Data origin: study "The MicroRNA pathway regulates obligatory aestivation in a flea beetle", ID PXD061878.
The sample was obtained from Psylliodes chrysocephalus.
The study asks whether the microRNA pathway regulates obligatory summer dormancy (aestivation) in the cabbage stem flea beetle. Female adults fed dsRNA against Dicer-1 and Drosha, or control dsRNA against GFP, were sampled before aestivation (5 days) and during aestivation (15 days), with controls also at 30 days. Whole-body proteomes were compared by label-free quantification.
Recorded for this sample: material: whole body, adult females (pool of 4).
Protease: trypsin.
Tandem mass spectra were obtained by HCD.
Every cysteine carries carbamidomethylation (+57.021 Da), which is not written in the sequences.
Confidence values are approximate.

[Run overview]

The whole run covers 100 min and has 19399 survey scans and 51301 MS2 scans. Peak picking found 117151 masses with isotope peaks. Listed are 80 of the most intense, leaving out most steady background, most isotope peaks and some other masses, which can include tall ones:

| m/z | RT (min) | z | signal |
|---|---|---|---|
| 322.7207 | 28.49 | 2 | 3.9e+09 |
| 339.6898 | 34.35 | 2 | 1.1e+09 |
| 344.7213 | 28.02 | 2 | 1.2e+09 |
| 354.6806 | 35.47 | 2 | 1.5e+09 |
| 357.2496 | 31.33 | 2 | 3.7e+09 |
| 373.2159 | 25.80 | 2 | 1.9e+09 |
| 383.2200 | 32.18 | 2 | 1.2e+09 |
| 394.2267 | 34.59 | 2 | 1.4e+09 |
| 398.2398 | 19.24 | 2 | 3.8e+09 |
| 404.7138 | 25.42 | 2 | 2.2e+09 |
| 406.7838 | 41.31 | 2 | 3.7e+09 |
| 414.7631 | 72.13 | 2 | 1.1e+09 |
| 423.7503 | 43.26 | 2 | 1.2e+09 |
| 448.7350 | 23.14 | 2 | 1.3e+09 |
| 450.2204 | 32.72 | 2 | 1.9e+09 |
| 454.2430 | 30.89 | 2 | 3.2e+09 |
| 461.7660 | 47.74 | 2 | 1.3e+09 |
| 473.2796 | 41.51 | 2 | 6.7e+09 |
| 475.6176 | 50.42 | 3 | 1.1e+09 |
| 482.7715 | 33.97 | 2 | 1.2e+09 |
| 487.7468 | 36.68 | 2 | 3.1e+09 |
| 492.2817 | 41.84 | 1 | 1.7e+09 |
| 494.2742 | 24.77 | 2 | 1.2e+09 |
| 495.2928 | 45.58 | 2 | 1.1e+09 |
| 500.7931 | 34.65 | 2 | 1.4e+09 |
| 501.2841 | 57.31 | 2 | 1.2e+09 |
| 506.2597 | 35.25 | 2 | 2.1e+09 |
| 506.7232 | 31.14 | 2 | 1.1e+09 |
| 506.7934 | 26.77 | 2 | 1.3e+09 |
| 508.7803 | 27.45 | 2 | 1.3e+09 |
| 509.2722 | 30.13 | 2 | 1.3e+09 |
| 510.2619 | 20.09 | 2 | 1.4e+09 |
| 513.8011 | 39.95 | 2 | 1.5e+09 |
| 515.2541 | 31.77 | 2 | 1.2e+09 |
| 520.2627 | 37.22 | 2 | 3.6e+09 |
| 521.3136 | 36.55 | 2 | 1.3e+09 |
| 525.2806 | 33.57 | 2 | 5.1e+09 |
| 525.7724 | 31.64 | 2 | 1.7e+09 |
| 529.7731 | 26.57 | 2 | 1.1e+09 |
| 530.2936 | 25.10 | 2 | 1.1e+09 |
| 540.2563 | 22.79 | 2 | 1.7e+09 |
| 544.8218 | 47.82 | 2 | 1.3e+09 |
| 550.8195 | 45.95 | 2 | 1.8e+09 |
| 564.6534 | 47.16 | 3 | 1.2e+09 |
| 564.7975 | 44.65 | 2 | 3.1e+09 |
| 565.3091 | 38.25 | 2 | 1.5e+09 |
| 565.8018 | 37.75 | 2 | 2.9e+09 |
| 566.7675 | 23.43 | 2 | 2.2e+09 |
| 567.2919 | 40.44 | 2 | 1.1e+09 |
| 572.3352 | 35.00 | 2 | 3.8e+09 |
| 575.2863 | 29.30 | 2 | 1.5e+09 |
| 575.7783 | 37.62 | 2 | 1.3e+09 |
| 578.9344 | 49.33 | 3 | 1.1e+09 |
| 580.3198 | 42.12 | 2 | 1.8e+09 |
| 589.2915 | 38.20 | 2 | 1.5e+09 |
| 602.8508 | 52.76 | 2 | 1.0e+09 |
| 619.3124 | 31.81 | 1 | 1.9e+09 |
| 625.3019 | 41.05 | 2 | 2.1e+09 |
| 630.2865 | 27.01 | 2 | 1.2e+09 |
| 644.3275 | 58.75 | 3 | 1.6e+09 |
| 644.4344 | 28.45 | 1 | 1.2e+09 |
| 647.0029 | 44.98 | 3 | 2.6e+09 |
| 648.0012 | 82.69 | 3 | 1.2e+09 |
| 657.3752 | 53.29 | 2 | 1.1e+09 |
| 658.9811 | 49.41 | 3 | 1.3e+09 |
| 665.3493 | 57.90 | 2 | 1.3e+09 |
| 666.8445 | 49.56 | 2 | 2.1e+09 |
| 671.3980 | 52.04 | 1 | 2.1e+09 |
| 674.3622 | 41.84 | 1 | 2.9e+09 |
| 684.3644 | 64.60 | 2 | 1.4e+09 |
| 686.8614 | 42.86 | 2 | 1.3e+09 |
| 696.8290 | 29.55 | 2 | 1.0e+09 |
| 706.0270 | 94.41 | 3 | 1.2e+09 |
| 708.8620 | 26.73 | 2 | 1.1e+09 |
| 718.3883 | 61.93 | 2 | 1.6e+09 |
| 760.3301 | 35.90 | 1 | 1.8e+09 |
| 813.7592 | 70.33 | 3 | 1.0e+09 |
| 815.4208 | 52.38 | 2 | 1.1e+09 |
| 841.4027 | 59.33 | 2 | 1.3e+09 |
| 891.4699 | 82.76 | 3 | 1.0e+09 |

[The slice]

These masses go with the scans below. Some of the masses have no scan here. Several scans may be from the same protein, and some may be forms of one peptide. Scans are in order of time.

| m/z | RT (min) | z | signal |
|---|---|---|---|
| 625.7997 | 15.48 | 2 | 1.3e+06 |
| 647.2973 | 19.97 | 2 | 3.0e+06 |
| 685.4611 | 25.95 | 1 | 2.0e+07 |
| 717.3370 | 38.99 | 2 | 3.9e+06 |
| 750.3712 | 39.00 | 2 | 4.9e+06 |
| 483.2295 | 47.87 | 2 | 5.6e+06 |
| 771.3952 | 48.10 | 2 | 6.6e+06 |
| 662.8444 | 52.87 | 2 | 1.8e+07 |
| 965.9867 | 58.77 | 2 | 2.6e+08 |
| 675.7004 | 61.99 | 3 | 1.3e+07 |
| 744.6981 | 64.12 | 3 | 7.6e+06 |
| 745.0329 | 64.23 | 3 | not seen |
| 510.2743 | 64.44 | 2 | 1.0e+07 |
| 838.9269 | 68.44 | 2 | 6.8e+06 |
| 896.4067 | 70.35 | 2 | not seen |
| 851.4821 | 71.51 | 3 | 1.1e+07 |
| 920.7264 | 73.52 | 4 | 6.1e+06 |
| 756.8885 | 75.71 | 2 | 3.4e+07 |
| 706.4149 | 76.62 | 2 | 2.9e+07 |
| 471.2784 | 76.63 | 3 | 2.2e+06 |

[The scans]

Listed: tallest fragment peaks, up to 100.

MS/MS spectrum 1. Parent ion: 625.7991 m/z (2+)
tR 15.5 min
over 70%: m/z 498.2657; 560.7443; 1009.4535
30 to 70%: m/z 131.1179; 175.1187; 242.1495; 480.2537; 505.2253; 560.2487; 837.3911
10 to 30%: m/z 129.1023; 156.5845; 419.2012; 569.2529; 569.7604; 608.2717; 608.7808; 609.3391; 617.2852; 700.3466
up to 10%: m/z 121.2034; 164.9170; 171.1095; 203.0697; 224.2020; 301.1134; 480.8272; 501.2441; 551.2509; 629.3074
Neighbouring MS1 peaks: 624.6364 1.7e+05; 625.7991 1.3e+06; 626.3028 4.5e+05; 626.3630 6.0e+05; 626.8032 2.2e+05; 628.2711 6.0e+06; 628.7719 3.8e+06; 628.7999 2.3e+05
Assignments: y1 175.1187, b2 242.1495, int(QGD) 301.1134, y6 2+ 419.2012, y3 501.2441, y8 2+ 505.2253, b5 551.2509, y9-H2O 2+ 560.2487, y9-NH3 2+ 560.7443, y9 2+ 569.2529, parent-NH3 2+ 617.2852, y4 629.3074, y5 700.3466, y6 837.3911, y8 1009.4535
Top hit: IQGDHAQYYR - firm, 99%

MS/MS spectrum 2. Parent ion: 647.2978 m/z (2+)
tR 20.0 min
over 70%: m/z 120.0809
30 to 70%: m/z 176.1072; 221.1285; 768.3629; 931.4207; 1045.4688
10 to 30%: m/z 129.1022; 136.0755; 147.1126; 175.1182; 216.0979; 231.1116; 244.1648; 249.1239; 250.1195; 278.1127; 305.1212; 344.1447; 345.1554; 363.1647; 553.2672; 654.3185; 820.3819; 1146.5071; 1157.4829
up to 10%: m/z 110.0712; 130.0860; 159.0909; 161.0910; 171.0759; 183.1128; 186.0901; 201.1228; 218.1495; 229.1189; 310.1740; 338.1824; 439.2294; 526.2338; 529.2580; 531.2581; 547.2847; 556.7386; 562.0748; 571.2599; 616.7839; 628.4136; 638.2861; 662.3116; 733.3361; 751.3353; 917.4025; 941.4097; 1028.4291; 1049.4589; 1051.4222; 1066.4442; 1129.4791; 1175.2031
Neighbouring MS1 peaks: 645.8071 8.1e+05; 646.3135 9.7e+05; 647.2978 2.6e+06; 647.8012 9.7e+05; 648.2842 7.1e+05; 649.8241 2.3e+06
Assignments: imm F 120.0809, imm Y 136.0755, y1 175.1182, int(TN) 216.0979, a2 221.1285, b2-H2O 231.1116, b2 249.1239, int(NY-CO) 250.1195, int(NY) 278.1127, y2 338.1824, b3-H2O 345.1554, b3 363.1647, y3 439.2294, b4 526.2338, y4 553.2672, parent-H2O 2+ 638.2861, y5 654.3185, y6-NH3 751.3353, y6 768.3629, y7 931.4207, y8-NH3 1028.4291, y8 1045.4688, y9-NH3 1129.4791, y9 1146.5071
Top hit: FTNYNTNTYR - firm, 99%

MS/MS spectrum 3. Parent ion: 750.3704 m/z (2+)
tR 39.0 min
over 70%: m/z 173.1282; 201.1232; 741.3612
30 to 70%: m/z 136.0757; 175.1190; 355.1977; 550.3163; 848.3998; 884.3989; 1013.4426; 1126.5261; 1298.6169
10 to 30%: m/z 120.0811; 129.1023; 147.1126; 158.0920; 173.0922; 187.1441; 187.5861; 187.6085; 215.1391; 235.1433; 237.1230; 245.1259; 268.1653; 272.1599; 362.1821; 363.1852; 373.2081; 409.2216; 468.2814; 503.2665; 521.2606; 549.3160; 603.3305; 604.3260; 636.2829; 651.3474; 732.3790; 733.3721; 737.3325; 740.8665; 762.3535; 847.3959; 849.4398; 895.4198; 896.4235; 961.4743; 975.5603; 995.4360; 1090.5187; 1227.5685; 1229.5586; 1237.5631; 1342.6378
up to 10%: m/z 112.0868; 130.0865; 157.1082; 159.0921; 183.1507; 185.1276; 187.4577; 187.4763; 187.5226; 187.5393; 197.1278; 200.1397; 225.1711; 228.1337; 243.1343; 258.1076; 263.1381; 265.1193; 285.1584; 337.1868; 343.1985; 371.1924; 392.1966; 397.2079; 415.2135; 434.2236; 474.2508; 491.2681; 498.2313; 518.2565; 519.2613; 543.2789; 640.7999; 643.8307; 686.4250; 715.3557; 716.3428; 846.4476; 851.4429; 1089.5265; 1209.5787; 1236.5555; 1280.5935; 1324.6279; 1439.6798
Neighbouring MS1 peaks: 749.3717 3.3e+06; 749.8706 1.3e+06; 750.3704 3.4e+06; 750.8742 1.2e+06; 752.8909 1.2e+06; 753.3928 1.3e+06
Assignments: imm F 120.0811, y1-H2O 129.1023, y1-NH3 130.0865, y1 147.1126, int(AT) 173.0922, a2 173.1282, int(IA) 185.1276, int(TI-CO) 187.1441, int(TI-H2O) 197.1278, b2 201.1232, int(TI) 215.1391, int(IE) 243.1343, b3 272.1599, b4-H2O 355.1977, y3 363.1852, b4 373.2081, y4 434.2236, b5-H2O 468.2814, y5 521.2606, y6 636.2829, y12-H2O 2+ 640.7999, y7 737.3325, parent-H2O 2+ 740.8665, y8 884.3989, y9-H2O 995.4360, y9 1013.4426, y10 1126.5261, y11 1227.5685, y12-H2O 1280.5935, y12 1298.6169
Top hit: SIATIEFTDSASEK picked at isotope +1 - firm, 99%

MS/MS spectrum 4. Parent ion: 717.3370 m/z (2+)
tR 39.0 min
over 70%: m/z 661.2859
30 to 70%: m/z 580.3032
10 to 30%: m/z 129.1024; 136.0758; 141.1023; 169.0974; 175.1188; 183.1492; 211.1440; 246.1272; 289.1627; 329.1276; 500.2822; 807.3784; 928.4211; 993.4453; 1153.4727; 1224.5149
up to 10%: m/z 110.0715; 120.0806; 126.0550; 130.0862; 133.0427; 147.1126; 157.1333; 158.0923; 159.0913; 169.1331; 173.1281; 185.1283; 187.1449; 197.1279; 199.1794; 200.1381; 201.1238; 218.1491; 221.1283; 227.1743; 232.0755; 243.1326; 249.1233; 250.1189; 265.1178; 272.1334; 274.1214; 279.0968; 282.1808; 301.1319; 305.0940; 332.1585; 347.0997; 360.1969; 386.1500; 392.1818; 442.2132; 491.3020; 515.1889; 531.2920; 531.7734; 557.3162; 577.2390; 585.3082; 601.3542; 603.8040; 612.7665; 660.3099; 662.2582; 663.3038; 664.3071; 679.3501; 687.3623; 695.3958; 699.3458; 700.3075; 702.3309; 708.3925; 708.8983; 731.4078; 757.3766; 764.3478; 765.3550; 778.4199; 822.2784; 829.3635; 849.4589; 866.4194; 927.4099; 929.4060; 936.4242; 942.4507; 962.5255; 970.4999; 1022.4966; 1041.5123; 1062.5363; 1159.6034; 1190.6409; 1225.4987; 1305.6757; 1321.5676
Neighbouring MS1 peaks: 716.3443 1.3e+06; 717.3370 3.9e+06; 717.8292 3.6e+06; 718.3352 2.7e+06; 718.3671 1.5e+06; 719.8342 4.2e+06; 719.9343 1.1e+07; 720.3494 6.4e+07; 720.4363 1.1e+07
Assignments: imm Y 136.0758, y1-NH3 158.0923, y1 175.1188, b2 279.0968, y6 2+ 332.1585, y3 360.1969, b3 392.1818, y6 663.3038, y6 M+1 664.3071, y7 764.3478, y7 M+1 765.3550, y8 927.4099, y8 M+1 928.4211, y9-H2O 1022.4966
Top hit: YDLLYTSTDQGR picked at isotope +2 - fair, 65%

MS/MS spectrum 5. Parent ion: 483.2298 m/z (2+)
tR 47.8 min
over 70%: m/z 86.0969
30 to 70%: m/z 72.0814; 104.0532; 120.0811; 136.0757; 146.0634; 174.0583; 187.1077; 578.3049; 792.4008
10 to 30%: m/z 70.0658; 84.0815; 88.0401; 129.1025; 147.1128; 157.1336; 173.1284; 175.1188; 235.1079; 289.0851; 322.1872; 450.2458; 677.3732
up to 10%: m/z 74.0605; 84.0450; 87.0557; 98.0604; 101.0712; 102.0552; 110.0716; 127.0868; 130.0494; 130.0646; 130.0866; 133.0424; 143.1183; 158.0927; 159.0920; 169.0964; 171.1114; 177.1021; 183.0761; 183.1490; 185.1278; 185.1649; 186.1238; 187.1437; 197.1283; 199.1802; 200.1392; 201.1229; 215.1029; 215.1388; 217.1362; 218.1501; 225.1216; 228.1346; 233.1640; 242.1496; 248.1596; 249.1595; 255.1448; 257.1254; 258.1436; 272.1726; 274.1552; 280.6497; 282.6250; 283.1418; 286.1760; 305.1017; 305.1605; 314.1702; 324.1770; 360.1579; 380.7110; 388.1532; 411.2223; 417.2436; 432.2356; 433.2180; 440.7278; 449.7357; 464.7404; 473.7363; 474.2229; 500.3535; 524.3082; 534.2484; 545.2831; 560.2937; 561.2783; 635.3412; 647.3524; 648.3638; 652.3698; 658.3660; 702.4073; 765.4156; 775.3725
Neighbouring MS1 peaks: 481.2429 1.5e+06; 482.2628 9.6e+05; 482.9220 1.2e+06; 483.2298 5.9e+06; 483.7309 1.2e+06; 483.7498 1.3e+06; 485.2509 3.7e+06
Assignments: imm V 72.0814, imm Q-NH3 84.0450, imm D 88.0401, imm Q 101.0712, imm M 104.0532, imm F 120.0811, a1 146.0634, y1-NH3 158.0927, b1 174.0583, y1 175.1188, int(DV-CO) 187.1077, int(VQ-CO) 200.1392, int(DV) 215.1029, int(VQ) 228.1346, int(QQ) 257.1254, b2 289.0851, y2-NH3 305.1605, y2 322.1872, a3 360.1579, b3 388.1532, y3-H2O 432.2356, y3-NH3 433.2180, y3 450.2458, parent-H2O 2+ 474.2229, y4-H2O 560.2937, y4-NH3 561.2783, y4 578.3049, y5 677.3732, y6-NH3 775.3725, y6 792.4008
Top hit: (+42.01)-MDVQQFR - firm, 99%

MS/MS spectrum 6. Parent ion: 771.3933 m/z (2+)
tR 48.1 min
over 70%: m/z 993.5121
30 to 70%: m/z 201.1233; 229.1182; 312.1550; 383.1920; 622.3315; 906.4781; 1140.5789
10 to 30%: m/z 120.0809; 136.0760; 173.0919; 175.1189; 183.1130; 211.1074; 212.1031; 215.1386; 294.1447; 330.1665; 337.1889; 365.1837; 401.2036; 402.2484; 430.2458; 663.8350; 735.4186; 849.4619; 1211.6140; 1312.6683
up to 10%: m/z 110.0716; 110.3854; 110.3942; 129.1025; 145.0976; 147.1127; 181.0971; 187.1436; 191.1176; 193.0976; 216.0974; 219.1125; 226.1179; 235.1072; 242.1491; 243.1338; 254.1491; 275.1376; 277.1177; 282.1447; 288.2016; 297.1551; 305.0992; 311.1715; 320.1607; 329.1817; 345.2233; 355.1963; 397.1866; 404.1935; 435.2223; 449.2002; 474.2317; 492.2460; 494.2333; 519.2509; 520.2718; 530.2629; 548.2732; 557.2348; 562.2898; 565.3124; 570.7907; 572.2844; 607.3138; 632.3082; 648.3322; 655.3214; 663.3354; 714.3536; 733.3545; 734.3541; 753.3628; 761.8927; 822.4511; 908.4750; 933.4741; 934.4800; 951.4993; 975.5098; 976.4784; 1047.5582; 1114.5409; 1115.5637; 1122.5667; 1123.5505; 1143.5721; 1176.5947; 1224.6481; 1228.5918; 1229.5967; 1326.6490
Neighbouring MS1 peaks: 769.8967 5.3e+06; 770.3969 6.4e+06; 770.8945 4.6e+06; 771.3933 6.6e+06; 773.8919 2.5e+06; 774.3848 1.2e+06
Assignments: imm F 120.0809, imm Y 136.0760, int(TA-CO) 145.0976, int(TA) 173.0919, y1 175.1189, int(AF-CO) 191.1176, a2 201.1233, b2-H2O 211.1074, int(AF) 219.1125, b2 229.1182, int(FS) 235.1072, y2 288.2016, b3-H2O 312.1550, int(TAF) 320.1607, b3 330.1665, y3 345.2233, b4-H2O 383.1920, b4 401.2036, y4 402.2484, b5-H2O 530.2629, b5 548.2732, y11-NH3 2+ 562.2898, y5 565.3124, y11 2+ 570.7907, y6 622.3315, y13-NH3 2+ 648.3322, y7 735.4186, parent-H2O 2+ 761.8927, y8 849.4619, y9 906.4781, y10-H2O 975.5098, b10 976.4784, y10 993.5121, y11-H2O 1122.5667, y11-NH3 1123.5505, y11 1140.5789, y12 1211.6140, y13 1312.6683
Top hit: EVTAFSGNIGYGGLR picked at isotope +1 - firm, 99%

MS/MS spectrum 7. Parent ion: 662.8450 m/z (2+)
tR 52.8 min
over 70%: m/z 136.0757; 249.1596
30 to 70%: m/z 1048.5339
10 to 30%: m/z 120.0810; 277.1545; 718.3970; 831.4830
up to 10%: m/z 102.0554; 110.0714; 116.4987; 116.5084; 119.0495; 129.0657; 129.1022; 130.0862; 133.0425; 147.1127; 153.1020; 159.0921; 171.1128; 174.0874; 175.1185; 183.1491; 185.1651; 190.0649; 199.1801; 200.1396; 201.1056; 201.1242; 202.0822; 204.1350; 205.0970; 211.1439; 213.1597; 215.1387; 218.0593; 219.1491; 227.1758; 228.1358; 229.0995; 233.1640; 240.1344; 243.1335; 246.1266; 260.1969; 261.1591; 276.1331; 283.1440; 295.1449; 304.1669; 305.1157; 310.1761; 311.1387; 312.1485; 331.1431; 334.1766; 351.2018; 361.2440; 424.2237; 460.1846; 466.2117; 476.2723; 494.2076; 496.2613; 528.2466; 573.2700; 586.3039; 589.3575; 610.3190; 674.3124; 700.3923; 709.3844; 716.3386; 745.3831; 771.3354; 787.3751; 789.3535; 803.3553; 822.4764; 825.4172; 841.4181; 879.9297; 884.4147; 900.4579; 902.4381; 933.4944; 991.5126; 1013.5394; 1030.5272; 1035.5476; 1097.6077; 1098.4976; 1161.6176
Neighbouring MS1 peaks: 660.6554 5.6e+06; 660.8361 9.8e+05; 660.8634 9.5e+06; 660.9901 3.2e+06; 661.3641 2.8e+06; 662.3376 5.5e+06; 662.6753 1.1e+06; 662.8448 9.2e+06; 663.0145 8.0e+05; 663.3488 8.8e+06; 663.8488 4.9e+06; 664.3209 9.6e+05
Assignments: imm E 102.0554, y1-H2O 129.1022, y1-NH3 130.0862, imm C(cam) 133.0425, imm Y 136.0757, y1 147.1127, int(LG) 171.1128, int(GC-CO) 190.0649, int(TL) 215.1387, int(GC) 218.0593, int(IE) 243.1335, a2 249.1596, y2 260.1969, b2 277.1545, int(LGC) 331.1431, b3 334.1766, y3 361.2440, int(GCIE) 460.1846, a4 466.2117, y4 476.2723, b4 494.2076, y8 2+ 496.2613, y5 589.3575, y6-H2O 700.3923, y6 718.3970, y7 831.4830, y8 991.5126, y9-H2O 1030.5272, y9 1048.5339, y10 1161.6176
Top hit: YLGCIELDTLK - firm, 99%

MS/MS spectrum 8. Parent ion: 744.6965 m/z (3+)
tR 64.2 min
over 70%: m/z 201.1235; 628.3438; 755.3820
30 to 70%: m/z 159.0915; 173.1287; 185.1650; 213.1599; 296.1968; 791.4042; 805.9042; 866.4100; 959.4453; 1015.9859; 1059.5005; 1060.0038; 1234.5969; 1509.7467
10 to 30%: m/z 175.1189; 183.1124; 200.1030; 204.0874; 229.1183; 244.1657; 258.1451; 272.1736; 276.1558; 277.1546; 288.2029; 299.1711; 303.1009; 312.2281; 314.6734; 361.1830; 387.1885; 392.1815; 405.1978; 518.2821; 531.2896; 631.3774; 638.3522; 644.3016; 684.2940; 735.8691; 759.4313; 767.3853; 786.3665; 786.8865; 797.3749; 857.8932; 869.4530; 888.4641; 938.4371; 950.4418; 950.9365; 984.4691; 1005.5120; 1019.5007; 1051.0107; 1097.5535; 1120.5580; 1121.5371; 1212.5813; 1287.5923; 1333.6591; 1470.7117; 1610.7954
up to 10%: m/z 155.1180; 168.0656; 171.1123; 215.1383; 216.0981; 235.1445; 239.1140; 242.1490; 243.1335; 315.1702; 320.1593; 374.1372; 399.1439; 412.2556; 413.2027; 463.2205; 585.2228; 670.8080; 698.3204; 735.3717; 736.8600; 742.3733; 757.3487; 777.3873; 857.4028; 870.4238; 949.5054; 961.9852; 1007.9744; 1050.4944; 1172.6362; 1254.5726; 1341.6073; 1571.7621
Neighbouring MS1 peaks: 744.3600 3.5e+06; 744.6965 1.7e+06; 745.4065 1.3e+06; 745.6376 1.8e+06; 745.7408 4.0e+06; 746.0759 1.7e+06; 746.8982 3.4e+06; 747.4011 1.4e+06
Assignments: imm W 159.0915, a2 173.1287, b2-H2O 183.1124, b2 201.1235, int(LE-CO) 215.1383, int(NT) 216.0981, int(TH) 239.1140, int(QL) 242.1490, int(LE) 243.1335, y2-H2O 258.1451, y2 276.1558, b3-H2O 296.1968, y3-H2O 387.1885, int(CTH) 399.1439, y3 405.1978, y4 518.2821, int(WCTH) 585.2228, y5 631.3774, y12 2+ 735.8691, y6 759.4313, y13-H2O 2+ 777.3873, b14 2+ 857.4028, y14-NH3 2+ 857.8932, y14 2+ 866.4100, y7 888.4641, y15-H2O 2+ 950.4418, y15-NH3 2+ 950.9365, y15 2+ 959.4453, y16 2+ 1015.9859, y8 1019.5007, y17-H2O 2+ 1050.4944, y17 2+ 1059.5005, y17 2+ M+1 1060.0038, y9 1120.5580, b10 1212.5813, y10 1234.5969, y11 1333.6591, y12 1470.7117, y13 1571.7621
Top hit: LSLWCTHVNTMEQLLEEK picked at isotope +1 - firm, 99%

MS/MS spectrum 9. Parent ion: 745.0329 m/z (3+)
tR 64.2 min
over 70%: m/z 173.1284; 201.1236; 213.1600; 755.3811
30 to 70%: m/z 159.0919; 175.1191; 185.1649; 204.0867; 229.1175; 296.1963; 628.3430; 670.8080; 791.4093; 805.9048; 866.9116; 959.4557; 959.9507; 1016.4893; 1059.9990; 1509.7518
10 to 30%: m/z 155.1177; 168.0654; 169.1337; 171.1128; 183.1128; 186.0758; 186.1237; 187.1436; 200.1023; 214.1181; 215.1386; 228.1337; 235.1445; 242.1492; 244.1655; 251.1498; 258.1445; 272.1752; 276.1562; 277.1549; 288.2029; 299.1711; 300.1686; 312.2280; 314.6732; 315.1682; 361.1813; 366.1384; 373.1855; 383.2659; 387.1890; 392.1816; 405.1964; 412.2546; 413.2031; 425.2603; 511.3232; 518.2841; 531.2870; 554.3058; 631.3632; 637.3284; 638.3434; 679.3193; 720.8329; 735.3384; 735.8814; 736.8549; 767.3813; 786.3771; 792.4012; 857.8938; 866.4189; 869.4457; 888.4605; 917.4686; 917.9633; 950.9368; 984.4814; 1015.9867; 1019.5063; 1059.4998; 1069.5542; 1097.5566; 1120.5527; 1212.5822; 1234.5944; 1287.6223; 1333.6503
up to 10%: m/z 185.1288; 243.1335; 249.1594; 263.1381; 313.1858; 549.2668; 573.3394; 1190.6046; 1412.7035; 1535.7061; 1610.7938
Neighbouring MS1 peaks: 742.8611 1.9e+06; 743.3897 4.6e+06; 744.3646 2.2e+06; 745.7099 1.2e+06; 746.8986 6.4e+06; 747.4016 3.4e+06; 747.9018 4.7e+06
Assignments: imm W 159.0919, a2 173.1284, b2-H2O 183.1128, b2 201.1236, y2-H2O 258.1445, y2 276.1562, b3-H2O 296.1963, int(VNT) 315.1682, y3-H2O 387.1890, y3 405.1964, y4 518.2841, y5 631.3632, y13 2+ 786.3771, y14-NH3 2+ 857.8938, y14 2+ 866.4189, y7 888.4605, y15-NH3 2+ 950.9368, y15 2+ 959.4557, y15 2+ M+1 959.9507, y16 2+ 1015.9867, y16 2+ M+1 1016.4893, y8 1019.5063, y17 2+ 1059.4998, y17 2+ M+1 1059.9990, y9 1120.5527, b10 1212.5822, y10 1234.5944, y11 1333.6503
Top hit: LSLWCTHVNTMEQLLEEK picked at isotope +2 - firm, 99%

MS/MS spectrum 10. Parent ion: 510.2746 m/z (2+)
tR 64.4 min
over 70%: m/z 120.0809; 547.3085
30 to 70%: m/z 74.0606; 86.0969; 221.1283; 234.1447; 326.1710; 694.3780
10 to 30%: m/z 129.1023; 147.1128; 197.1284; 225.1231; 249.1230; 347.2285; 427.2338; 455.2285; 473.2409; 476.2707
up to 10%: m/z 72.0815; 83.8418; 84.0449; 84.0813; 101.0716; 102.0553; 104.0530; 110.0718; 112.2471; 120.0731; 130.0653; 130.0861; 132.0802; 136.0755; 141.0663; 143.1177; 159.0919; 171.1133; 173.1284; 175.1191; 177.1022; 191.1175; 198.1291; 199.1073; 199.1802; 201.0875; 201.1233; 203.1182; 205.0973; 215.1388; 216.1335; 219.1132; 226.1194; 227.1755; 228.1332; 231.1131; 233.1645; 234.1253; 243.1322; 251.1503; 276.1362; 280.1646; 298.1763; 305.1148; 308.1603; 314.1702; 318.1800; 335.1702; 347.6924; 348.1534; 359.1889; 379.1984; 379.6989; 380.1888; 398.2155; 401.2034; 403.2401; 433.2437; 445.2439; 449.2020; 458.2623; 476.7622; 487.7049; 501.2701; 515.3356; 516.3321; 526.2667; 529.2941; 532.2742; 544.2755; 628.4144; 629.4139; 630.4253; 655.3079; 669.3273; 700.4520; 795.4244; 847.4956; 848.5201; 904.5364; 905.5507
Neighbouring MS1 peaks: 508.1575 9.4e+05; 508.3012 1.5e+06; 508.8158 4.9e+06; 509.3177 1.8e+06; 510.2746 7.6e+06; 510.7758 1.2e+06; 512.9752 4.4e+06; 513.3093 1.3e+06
Assignments: imm T 74.0606, a1 84.0449, imm K-NH3 84.0813, imm L/I 86.0969, imm Q 101.0716, imm E 102.0553, imm F 120.0809, y1-H2O 129.1023, y1-NH3 130.0861, y1 147.1128, int(IS-CO) 173.1284, int(FA-CO) 191.1175, a2 197.1284, int(AE) 201.0875, int(IS) 201.1233, int(LT) 215.1388, y2-H2O 216.1335, int(FA) 219.1132, int(TF-CO) 221.1283, b2 225.1231, int(TF-H2O) 231.1131, y2 234.1447, int(EI) 243.1322, int(TF) 249.1230, a3 298.1763, b3-H2O 308.1603, int(AEI) 314.1702, b3 326.1710, y3 347.2285, y6 2+ 347.6924, int(FAE) 348.1534, y7 2+ 398.2155, int(AEIS) 401.2034, int(LTFA) 433.2437, a4 445.2439, int(TFAE) 449.2020, b4-H2O 455.2285, y4-H2O 458.2623, b4 473.2409, y4 476.2707, parent-H2O 2+ 501.2701, b5-H2O 526.2667, y5-H2O 529.2941, b5 544.2755, y5 547.3085, b6-H2O 655.3079, y6 694.3780, y7 795.4244
Top hit: (-17.03)-QLTFAEISK - firm, 99%

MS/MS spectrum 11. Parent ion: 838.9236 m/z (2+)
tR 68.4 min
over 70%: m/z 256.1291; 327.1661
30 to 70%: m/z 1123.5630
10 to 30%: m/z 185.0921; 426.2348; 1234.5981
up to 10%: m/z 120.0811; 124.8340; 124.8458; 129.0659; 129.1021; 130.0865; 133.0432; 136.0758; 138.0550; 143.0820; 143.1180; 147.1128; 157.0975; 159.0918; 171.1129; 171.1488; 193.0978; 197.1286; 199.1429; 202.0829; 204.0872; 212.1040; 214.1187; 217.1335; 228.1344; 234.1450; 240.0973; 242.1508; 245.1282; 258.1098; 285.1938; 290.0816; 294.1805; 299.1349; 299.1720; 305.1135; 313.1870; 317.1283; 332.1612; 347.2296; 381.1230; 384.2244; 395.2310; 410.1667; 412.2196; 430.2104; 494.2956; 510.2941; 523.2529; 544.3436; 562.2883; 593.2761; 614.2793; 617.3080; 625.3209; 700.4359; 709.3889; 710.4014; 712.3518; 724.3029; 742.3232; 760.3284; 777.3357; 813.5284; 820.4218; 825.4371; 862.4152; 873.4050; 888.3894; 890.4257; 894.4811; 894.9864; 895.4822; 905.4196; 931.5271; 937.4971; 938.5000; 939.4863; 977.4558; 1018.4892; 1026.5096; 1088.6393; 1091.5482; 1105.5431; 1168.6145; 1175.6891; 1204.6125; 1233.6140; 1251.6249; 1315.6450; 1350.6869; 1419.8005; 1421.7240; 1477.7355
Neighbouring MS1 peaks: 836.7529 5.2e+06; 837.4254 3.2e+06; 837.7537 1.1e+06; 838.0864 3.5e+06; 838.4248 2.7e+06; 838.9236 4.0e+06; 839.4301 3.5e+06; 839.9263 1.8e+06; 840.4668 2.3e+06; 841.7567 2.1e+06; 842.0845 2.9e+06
Assignments: y1-H2O 129.1021, y1-NH3 130.0865, imm Y 136.0758, int(AA) 143.0820, int(AV-CO) 143.1180, y1 147.1128, a2 157.0975, int(AV) 171.1129, b2 185.0921, int(SN) 202.0829, int(AAA) 214.1187, a3 228.1344, y2 234.1450, int(AAV) 242.1508, b3 256.1291, int(PSN) 299.1349, a4 299.1720, int(AAAV) 313.1870, b4 327.1661, y3 347.2296, int(VQPS) 412.2196, b5 426.2348, y4 510.2941, y10 2+ 562.2883, int(PSNISD) 614.2793, y11-H2O 2+ 617.3080, y5 625.3209, y6 712.3518, y7 825.4371, y8 939.4863, y9 1026.5096, y10-H2O 1105.5431, y10 1123.5630, y11-H2O 1233.6140, y11-NH3 1234.5981, y11 1251.6249, y12 1350.6869, y13 1421.7240
Top hit: (+42.01)-AAAAVQPSNISDYLSK - good, 90%

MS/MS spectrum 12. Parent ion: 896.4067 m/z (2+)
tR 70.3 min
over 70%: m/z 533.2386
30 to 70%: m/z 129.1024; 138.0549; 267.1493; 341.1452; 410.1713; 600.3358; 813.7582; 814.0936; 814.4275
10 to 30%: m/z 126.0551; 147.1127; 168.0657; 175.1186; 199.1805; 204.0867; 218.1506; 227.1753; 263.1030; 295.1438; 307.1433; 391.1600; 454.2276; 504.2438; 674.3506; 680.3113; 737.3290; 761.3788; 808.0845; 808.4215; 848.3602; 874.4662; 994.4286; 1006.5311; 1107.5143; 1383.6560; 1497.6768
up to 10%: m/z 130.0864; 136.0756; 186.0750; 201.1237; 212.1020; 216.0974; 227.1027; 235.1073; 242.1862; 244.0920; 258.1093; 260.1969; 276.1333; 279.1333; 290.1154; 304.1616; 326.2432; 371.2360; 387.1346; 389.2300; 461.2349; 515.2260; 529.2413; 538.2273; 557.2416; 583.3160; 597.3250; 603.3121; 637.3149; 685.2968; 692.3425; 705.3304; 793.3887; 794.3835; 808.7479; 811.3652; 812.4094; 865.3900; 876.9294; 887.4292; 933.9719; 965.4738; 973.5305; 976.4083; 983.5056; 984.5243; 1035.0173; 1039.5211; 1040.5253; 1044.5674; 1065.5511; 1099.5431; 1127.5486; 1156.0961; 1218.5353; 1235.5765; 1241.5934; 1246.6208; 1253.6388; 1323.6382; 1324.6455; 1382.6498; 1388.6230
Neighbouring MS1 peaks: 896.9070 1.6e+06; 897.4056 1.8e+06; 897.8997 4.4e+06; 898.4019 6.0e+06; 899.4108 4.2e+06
Assignments: y1-H2O 129.1024, y1-NH3 130.0864, y1 147.1127, a2 267.1493, y2-NH3 290.1154, b2 295.1438, y2 307.1433, int(PEC) 387.1346, int(DFQ) 391.1600, b3 410.1713, int(DFQL) 504.2438, y4-H2O 515.2260, a4 529.2413, y4 533.2386, int(FDFQ) 538.2273, b4 557.2416, y5 680.3113, b5 685.2968, y6 737.3290, y7-NH3 848.3602, y7 865.3900, y8 994.4286, y9 1107.5143, y10-NH3 1218.5353, y10 1235.5765, y11 1382.6498, y11 M+1 1383.6560, y12 1497.6768
Top hit: FFDFQLEQGFPECK - firm, 99%

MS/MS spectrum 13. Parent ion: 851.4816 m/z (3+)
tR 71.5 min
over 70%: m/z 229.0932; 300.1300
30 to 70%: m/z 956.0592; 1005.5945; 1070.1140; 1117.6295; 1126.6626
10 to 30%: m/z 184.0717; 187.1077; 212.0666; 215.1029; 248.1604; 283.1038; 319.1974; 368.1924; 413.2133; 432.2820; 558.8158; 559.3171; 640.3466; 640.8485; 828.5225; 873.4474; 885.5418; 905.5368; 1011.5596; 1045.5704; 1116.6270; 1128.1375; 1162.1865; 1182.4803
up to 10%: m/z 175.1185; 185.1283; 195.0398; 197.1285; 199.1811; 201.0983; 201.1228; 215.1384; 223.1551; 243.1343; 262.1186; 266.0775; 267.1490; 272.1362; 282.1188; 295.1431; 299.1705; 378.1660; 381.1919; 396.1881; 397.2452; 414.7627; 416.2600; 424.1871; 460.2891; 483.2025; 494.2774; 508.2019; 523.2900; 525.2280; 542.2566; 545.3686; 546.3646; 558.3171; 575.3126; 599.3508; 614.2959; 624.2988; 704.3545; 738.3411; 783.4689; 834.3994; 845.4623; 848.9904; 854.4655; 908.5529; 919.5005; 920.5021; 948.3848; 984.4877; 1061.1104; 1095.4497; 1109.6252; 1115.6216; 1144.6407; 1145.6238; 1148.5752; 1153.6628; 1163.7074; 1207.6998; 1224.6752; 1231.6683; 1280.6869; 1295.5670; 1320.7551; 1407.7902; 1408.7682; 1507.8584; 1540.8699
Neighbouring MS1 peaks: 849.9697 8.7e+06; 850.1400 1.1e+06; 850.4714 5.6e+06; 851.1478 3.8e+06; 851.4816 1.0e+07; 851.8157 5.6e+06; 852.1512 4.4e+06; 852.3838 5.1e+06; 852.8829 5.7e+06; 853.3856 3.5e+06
Assignments: int(AL) 185.1283, int(SV) 187.1077, int(PV) 197.1285, a2 201.0983, int(VT) 201.1228, b2-NH3 212.0666, int(TL) 215.1384, b2 229.0932, int(LE) 243.1343, y2 248.1604, a3 272.1362, b3-H2O 282.1188, b3-NH3 283.1038, int(NAL) 299.1705, b3 300.1300, y3 319.1974, b4-NH3 396.1881, int(PVLS) 397.2452, b4 413.2133, y8 2+ 414.7627, y4 432.2820, y10 2+ 523.2900, b5-NH3 525.2280, b5 542.2566, y5 545.3686, b6-NH3 624.2988, y8 828.5225, y16 2+ 848.9904, y9 885.5418, y17 2+ 905.5368, y18 2+ 956.0592, y19 2+ 1005.5945, b9 1011.5596, y10 1045.5704, y20-H2O 2+ 1061.1104, y20 2+ 1070.1140, y21 2+ 1126.6626, y11 1144.6407, y22-NH3 2+ 1153.6628, y12 1231.6683, b12 1320.7551, b13 1407.7902, y15 1540.8699
Top hit: NNALEVTLRPVLSVCGPSVLIATK picked at isotope +1 - firm, 99%

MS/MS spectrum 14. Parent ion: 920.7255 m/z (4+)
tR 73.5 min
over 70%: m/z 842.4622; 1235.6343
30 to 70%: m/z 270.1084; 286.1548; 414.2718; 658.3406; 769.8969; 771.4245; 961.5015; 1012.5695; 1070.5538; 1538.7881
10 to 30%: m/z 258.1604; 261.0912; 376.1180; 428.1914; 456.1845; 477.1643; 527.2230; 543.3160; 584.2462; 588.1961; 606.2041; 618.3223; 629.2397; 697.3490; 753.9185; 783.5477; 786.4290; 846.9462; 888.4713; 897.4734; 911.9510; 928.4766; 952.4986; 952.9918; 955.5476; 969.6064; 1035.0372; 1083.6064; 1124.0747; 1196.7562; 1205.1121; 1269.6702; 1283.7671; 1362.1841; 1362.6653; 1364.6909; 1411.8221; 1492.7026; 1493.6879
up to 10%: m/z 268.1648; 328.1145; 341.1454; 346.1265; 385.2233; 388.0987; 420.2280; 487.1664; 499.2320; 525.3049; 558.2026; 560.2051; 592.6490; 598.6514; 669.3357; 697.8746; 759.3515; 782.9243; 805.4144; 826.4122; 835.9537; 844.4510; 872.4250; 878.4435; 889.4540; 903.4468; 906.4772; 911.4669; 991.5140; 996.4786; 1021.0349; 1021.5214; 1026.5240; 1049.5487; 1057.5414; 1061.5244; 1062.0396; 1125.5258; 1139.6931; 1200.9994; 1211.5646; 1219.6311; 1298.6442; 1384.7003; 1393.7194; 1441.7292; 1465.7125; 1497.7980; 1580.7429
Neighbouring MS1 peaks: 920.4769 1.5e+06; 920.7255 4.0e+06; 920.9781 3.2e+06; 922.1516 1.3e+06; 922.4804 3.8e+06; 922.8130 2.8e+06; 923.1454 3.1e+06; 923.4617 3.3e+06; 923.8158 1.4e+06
Assignments: a2 258.1604, int(PIG) 268.1648, int(PGD) 270.1084, b2 286.1548, int(APGD) 341.1454, b3 385.2233, y4 414.2718, y5-H2O 525.3049, int(PGDWA) 527.2230, y5 543.3160, int(PGDWAG) 584.2462, b17 3+ 598.6514, y6 658.3406, b14 2+ 753.9185, y15 2+ 769.8969, b7 771.4245, y16 2+ 805.4144, y8 842.4622, b16 2+ 846.9462, b17-H2O 2+ 888.4713, b25 3+ 889.4540, b17 2+ 897.4734, b18-H2O 2+ 952.4986, b18-NH3 2+ 952.9918, y9 955.5476, b18 2+ 961.5015, y10 1012.5695, b19-NH3 2+ 1026.5240, b19 2+ 1035.0372, b20-NH3 2+ 1062.0396, b20 2+ 1070.5538, y11 1083.6064, b23 2+ 1205.1121, y12 1269.6702, b26 2+ 1362.1841, y13 1384.7003, y14 1441.7292, y15 1538.7881
Top hit: VWVSGNKPGHIAFIGETQFAPGDWAGIALDEPIGK picked at isotope +2 - firm, 99%

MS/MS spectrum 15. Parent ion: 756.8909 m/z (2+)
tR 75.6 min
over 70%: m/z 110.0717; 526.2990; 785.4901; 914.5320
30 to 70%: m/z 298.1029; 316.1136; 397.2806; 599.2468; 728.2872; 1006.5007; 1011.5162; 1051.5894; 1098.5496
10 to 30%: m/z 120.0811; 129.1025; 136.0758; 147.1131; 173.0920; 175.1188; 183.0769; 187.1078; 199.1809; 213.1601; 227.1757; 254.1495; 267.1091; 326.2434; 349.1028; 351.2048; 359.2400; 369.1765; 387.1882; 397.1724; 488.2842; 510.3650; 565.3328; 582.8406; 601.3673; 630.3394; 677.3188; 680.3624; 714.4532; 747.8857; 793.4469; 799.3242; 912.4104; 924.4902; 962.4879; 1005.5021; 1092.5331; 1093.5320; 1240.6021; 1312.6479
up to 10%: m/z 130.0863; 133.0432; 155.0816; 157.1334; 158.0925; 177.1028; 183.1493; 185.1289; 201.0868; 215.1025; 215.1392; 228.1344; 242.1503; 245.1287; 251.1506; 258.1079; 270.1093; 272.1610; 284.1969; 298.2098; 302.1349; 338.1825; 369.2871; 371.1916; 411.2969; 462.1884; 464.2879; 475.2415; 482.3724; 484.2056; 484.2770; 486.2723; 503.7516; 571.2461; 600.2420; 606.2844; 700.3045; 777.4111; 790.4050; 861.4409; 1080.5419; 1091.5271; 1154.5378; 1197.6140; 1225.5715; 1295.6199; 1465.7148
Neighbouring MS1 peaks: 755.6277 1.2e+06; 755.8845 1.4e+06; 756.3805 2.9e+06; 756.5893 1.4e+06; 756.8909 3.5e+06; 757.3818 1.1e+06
Assignments: imm F 120.0811, y1-NH3 158.0925, y1 175.1188, b3-H2O 254.1495, b3 272.1610, y5 630.3394, y6 777.4111, y8 1005.5021, y8 M+1 1006.5007, b10 1092.5331, b10 M+1 1093.5320
Top hit: GTIFSPMFPNPFR picked at isotope +2 - tentative, 60%

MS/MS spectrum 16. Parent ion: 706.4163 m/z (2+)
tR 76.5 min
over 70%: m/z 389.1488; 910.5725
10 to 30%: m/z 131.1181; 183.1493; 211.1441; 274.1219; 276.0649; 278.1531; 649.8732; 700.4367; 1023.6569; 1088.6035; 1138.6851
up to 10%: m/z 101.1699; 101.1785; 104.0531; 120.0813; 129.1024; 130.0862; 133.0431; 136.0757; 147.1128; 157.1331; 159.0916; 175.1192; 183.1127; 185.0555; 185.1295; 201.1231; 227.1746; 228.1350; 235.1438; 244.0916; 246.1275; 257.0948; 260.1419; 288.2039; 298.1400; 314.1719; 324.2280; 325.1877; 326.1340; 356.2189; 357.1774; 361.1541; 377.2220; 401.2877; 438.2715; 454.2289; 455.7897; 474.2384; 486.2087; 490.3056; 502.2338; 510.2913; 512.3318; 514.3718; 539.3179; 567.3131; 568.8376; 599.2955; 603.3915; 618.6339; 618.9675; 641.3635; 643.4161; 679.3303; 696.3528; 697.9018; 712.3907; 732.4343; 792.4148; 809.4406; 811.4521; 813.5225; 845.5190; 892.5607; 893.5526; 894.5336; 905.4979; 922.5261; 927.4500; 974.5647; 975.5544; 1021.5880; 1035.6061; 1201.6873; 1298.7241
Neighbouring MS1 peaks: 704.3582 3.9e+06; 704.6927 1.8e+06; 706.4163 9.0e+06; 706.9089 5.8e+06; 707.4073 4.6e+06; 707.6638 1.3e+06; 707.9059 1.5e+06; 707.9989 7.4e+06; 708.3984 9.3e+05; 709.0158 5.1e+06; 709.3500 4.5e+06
Assignments: imm M 104.0531, y1-H2O 129.1024, y1-NH3 130.0862, y1 147.1128, a2 183.1493, b2 211.1441, y2-H2O 260.1419, y2 278.1531, b3 324.2280, int(PLN) 325.1877, int(IEL) 356.2189, int(LNE) 357.1774, y3 377.2220, b4 438.2715, int(PLNE) 454.2289, y4 490.3056, a5 539.3179, b5 567.3131, y5 603.3915, y11-NH3 2+ 641.3635, y11 2+ 649.8732, int(PLNEIE) 696.3528, parent-NH3 2+ 697.9018, y6 732.4343, b7-NH3 792.4148, b7 809.4406, y7 845.5190, a8 894.5336, b8-NH3 905.4979, b8 922.5261, y8 974.5647, b9 1035.6061, y9 1088.6035, y10 1201.6873
Top hit: LPLNEIELLVMK - firm, 99%
Likely interfering peptide: ICDLPLGELLLR (2+), giving y1 175.1192, b2 274.1219, y2 288.2039, b3 389.1488, y3 401.2877, b4 502.2338, y4 514.3718, y5 643.4161, y6 700.4367, y7 813.5225, y8 910.5725, y9 1023.6569, y10 1138.6851

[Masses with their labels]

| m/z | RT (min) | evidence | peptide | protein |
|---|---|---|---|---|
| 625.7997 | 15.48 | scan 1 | IQGDHAQYYR | 26S proteasome non-ATPase regulatory subunit 13 (A0A9P0GA17) |
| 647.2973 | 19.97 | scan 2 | FTNYNTNTYR | CAP-Gly domain-containing protein (A0A9P0CV87) |
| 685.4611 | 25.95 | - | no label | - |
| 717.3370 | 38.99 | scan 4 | YDLLYTSTDQGR picked at isotope +2 (uncertain) | Cubilin (A0A9P0G9V9), if the peptide is right |
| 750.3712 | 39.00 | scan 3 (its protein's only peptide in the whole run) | SIATIEFTDSASEK picked at isotope +1 | Dopa decarboxylase (A0A9P0D2E0) (rests on one peptide) |
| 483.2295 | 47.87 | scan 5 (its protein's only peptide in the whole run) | (+42.01)-MDVQQFR | Dopa decarboxylase (A0A9P0D2E0) (rests on one peptide) |
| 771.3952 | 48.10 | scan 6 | EVTAFSGNIGYGGLR picked at isotope +1 | Cubilin (A0A9P0G9V9) |
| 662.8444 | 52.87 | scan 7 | YLGCIELDTLK | 26S proteasome non-ATPase regulatory subunit 13 (A0A9P0GA17) |
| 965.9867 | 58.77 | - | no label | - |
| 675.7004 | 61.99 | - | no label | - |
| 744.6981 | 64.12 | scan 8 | LSLWCTHVNTMEQLLEEK picked at isotope +1 | 26S proteasome non-ATPase regulatory subunit 13 (A0A9P0GA17) |
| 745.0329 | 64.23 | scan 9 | LSLWCTHVNTMEQLLEEK picked at isotope +2 | 26S proteasome non-ATPase regulatory subunit 13 (A0A9P0GA17) |
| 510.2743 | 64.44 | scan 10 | (-17.03)-QLTFAEISK | 26S proteasome non-ATPase regulatory subunit 13 (A0A9P0GA17) |
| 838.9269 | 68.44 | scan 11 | (+42.01)-AAAAVQPSNISDYLSK | 26S proteasome non-ATPase regulatory subunit 13 (A0A9P0GA17) |
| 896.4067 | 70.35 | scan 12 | FFDFQLEQGFPECK | Cubilin (A0A9P0G9V9) |
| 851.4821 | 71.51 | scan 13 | NNALEVTLRPVLSVCGPSVLIATK picked at isotope +1 | Cubilin (A0A9P0G9V9) |
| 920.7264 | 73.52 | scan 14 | VWVSGNKPGHIAFIGETQFAPGDWAGIALDEPIGK picked at isotope +2 | CAP-Gly domain-containing protein (A0A9P0CV87) |
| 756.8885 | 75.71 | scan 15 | GTIFSPMFPNPFR picked at isotope +2 (uncertain) | Cubilin (A0A9P0G9V9), if the peptide is right |
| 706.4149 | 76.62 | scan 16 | LPLNEIELLVMK | 26S proteasome non-ATPase regulatory subunit 13 (A0A9P0GA17) |
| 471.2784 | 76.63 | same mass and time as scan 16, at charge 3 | LPLNEIELLVMK | 26S proteasome non-ATPase regulatory subunit 13 (A0A9P0GA17) |

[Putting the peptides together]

- Scans 1, 7, 8, 9, 10, 11 and 16: 6 peptides of 26S proteasome non-ATPase regulatory subunit 13 (PSYICH_LOCUS3380, A0A9P0GA17). These scans cover residues 2-17, 174-183, 188-198, 299-307, 311-322 and 362-379 of its 386 residues.
- Scans 2 and 14: 2 peptides of CAP-Gly domain-containing protein (PSYICH_LOCUS9018, A0A9P0CV87). These scans cover residues 38-47 and 99-133 of its 1689 residues.
- Scans 3 and 5: 2 peptides of Dopa decarboxylase (PSYICH_LOCUS9323, A0A9P0D2E0). These scans cover residues 1-7 and 488-501 of its 508 residues.
- Scans 6, 12 and 13: 3 peptides of Cubilin (PSYICH_LOCUS4490, A0A9P0G9V9). These scans cover residues 3034-3047, 3121-3135 and 3343-3366 of its 3737 residues. Scans 4 and 15 may belong here too.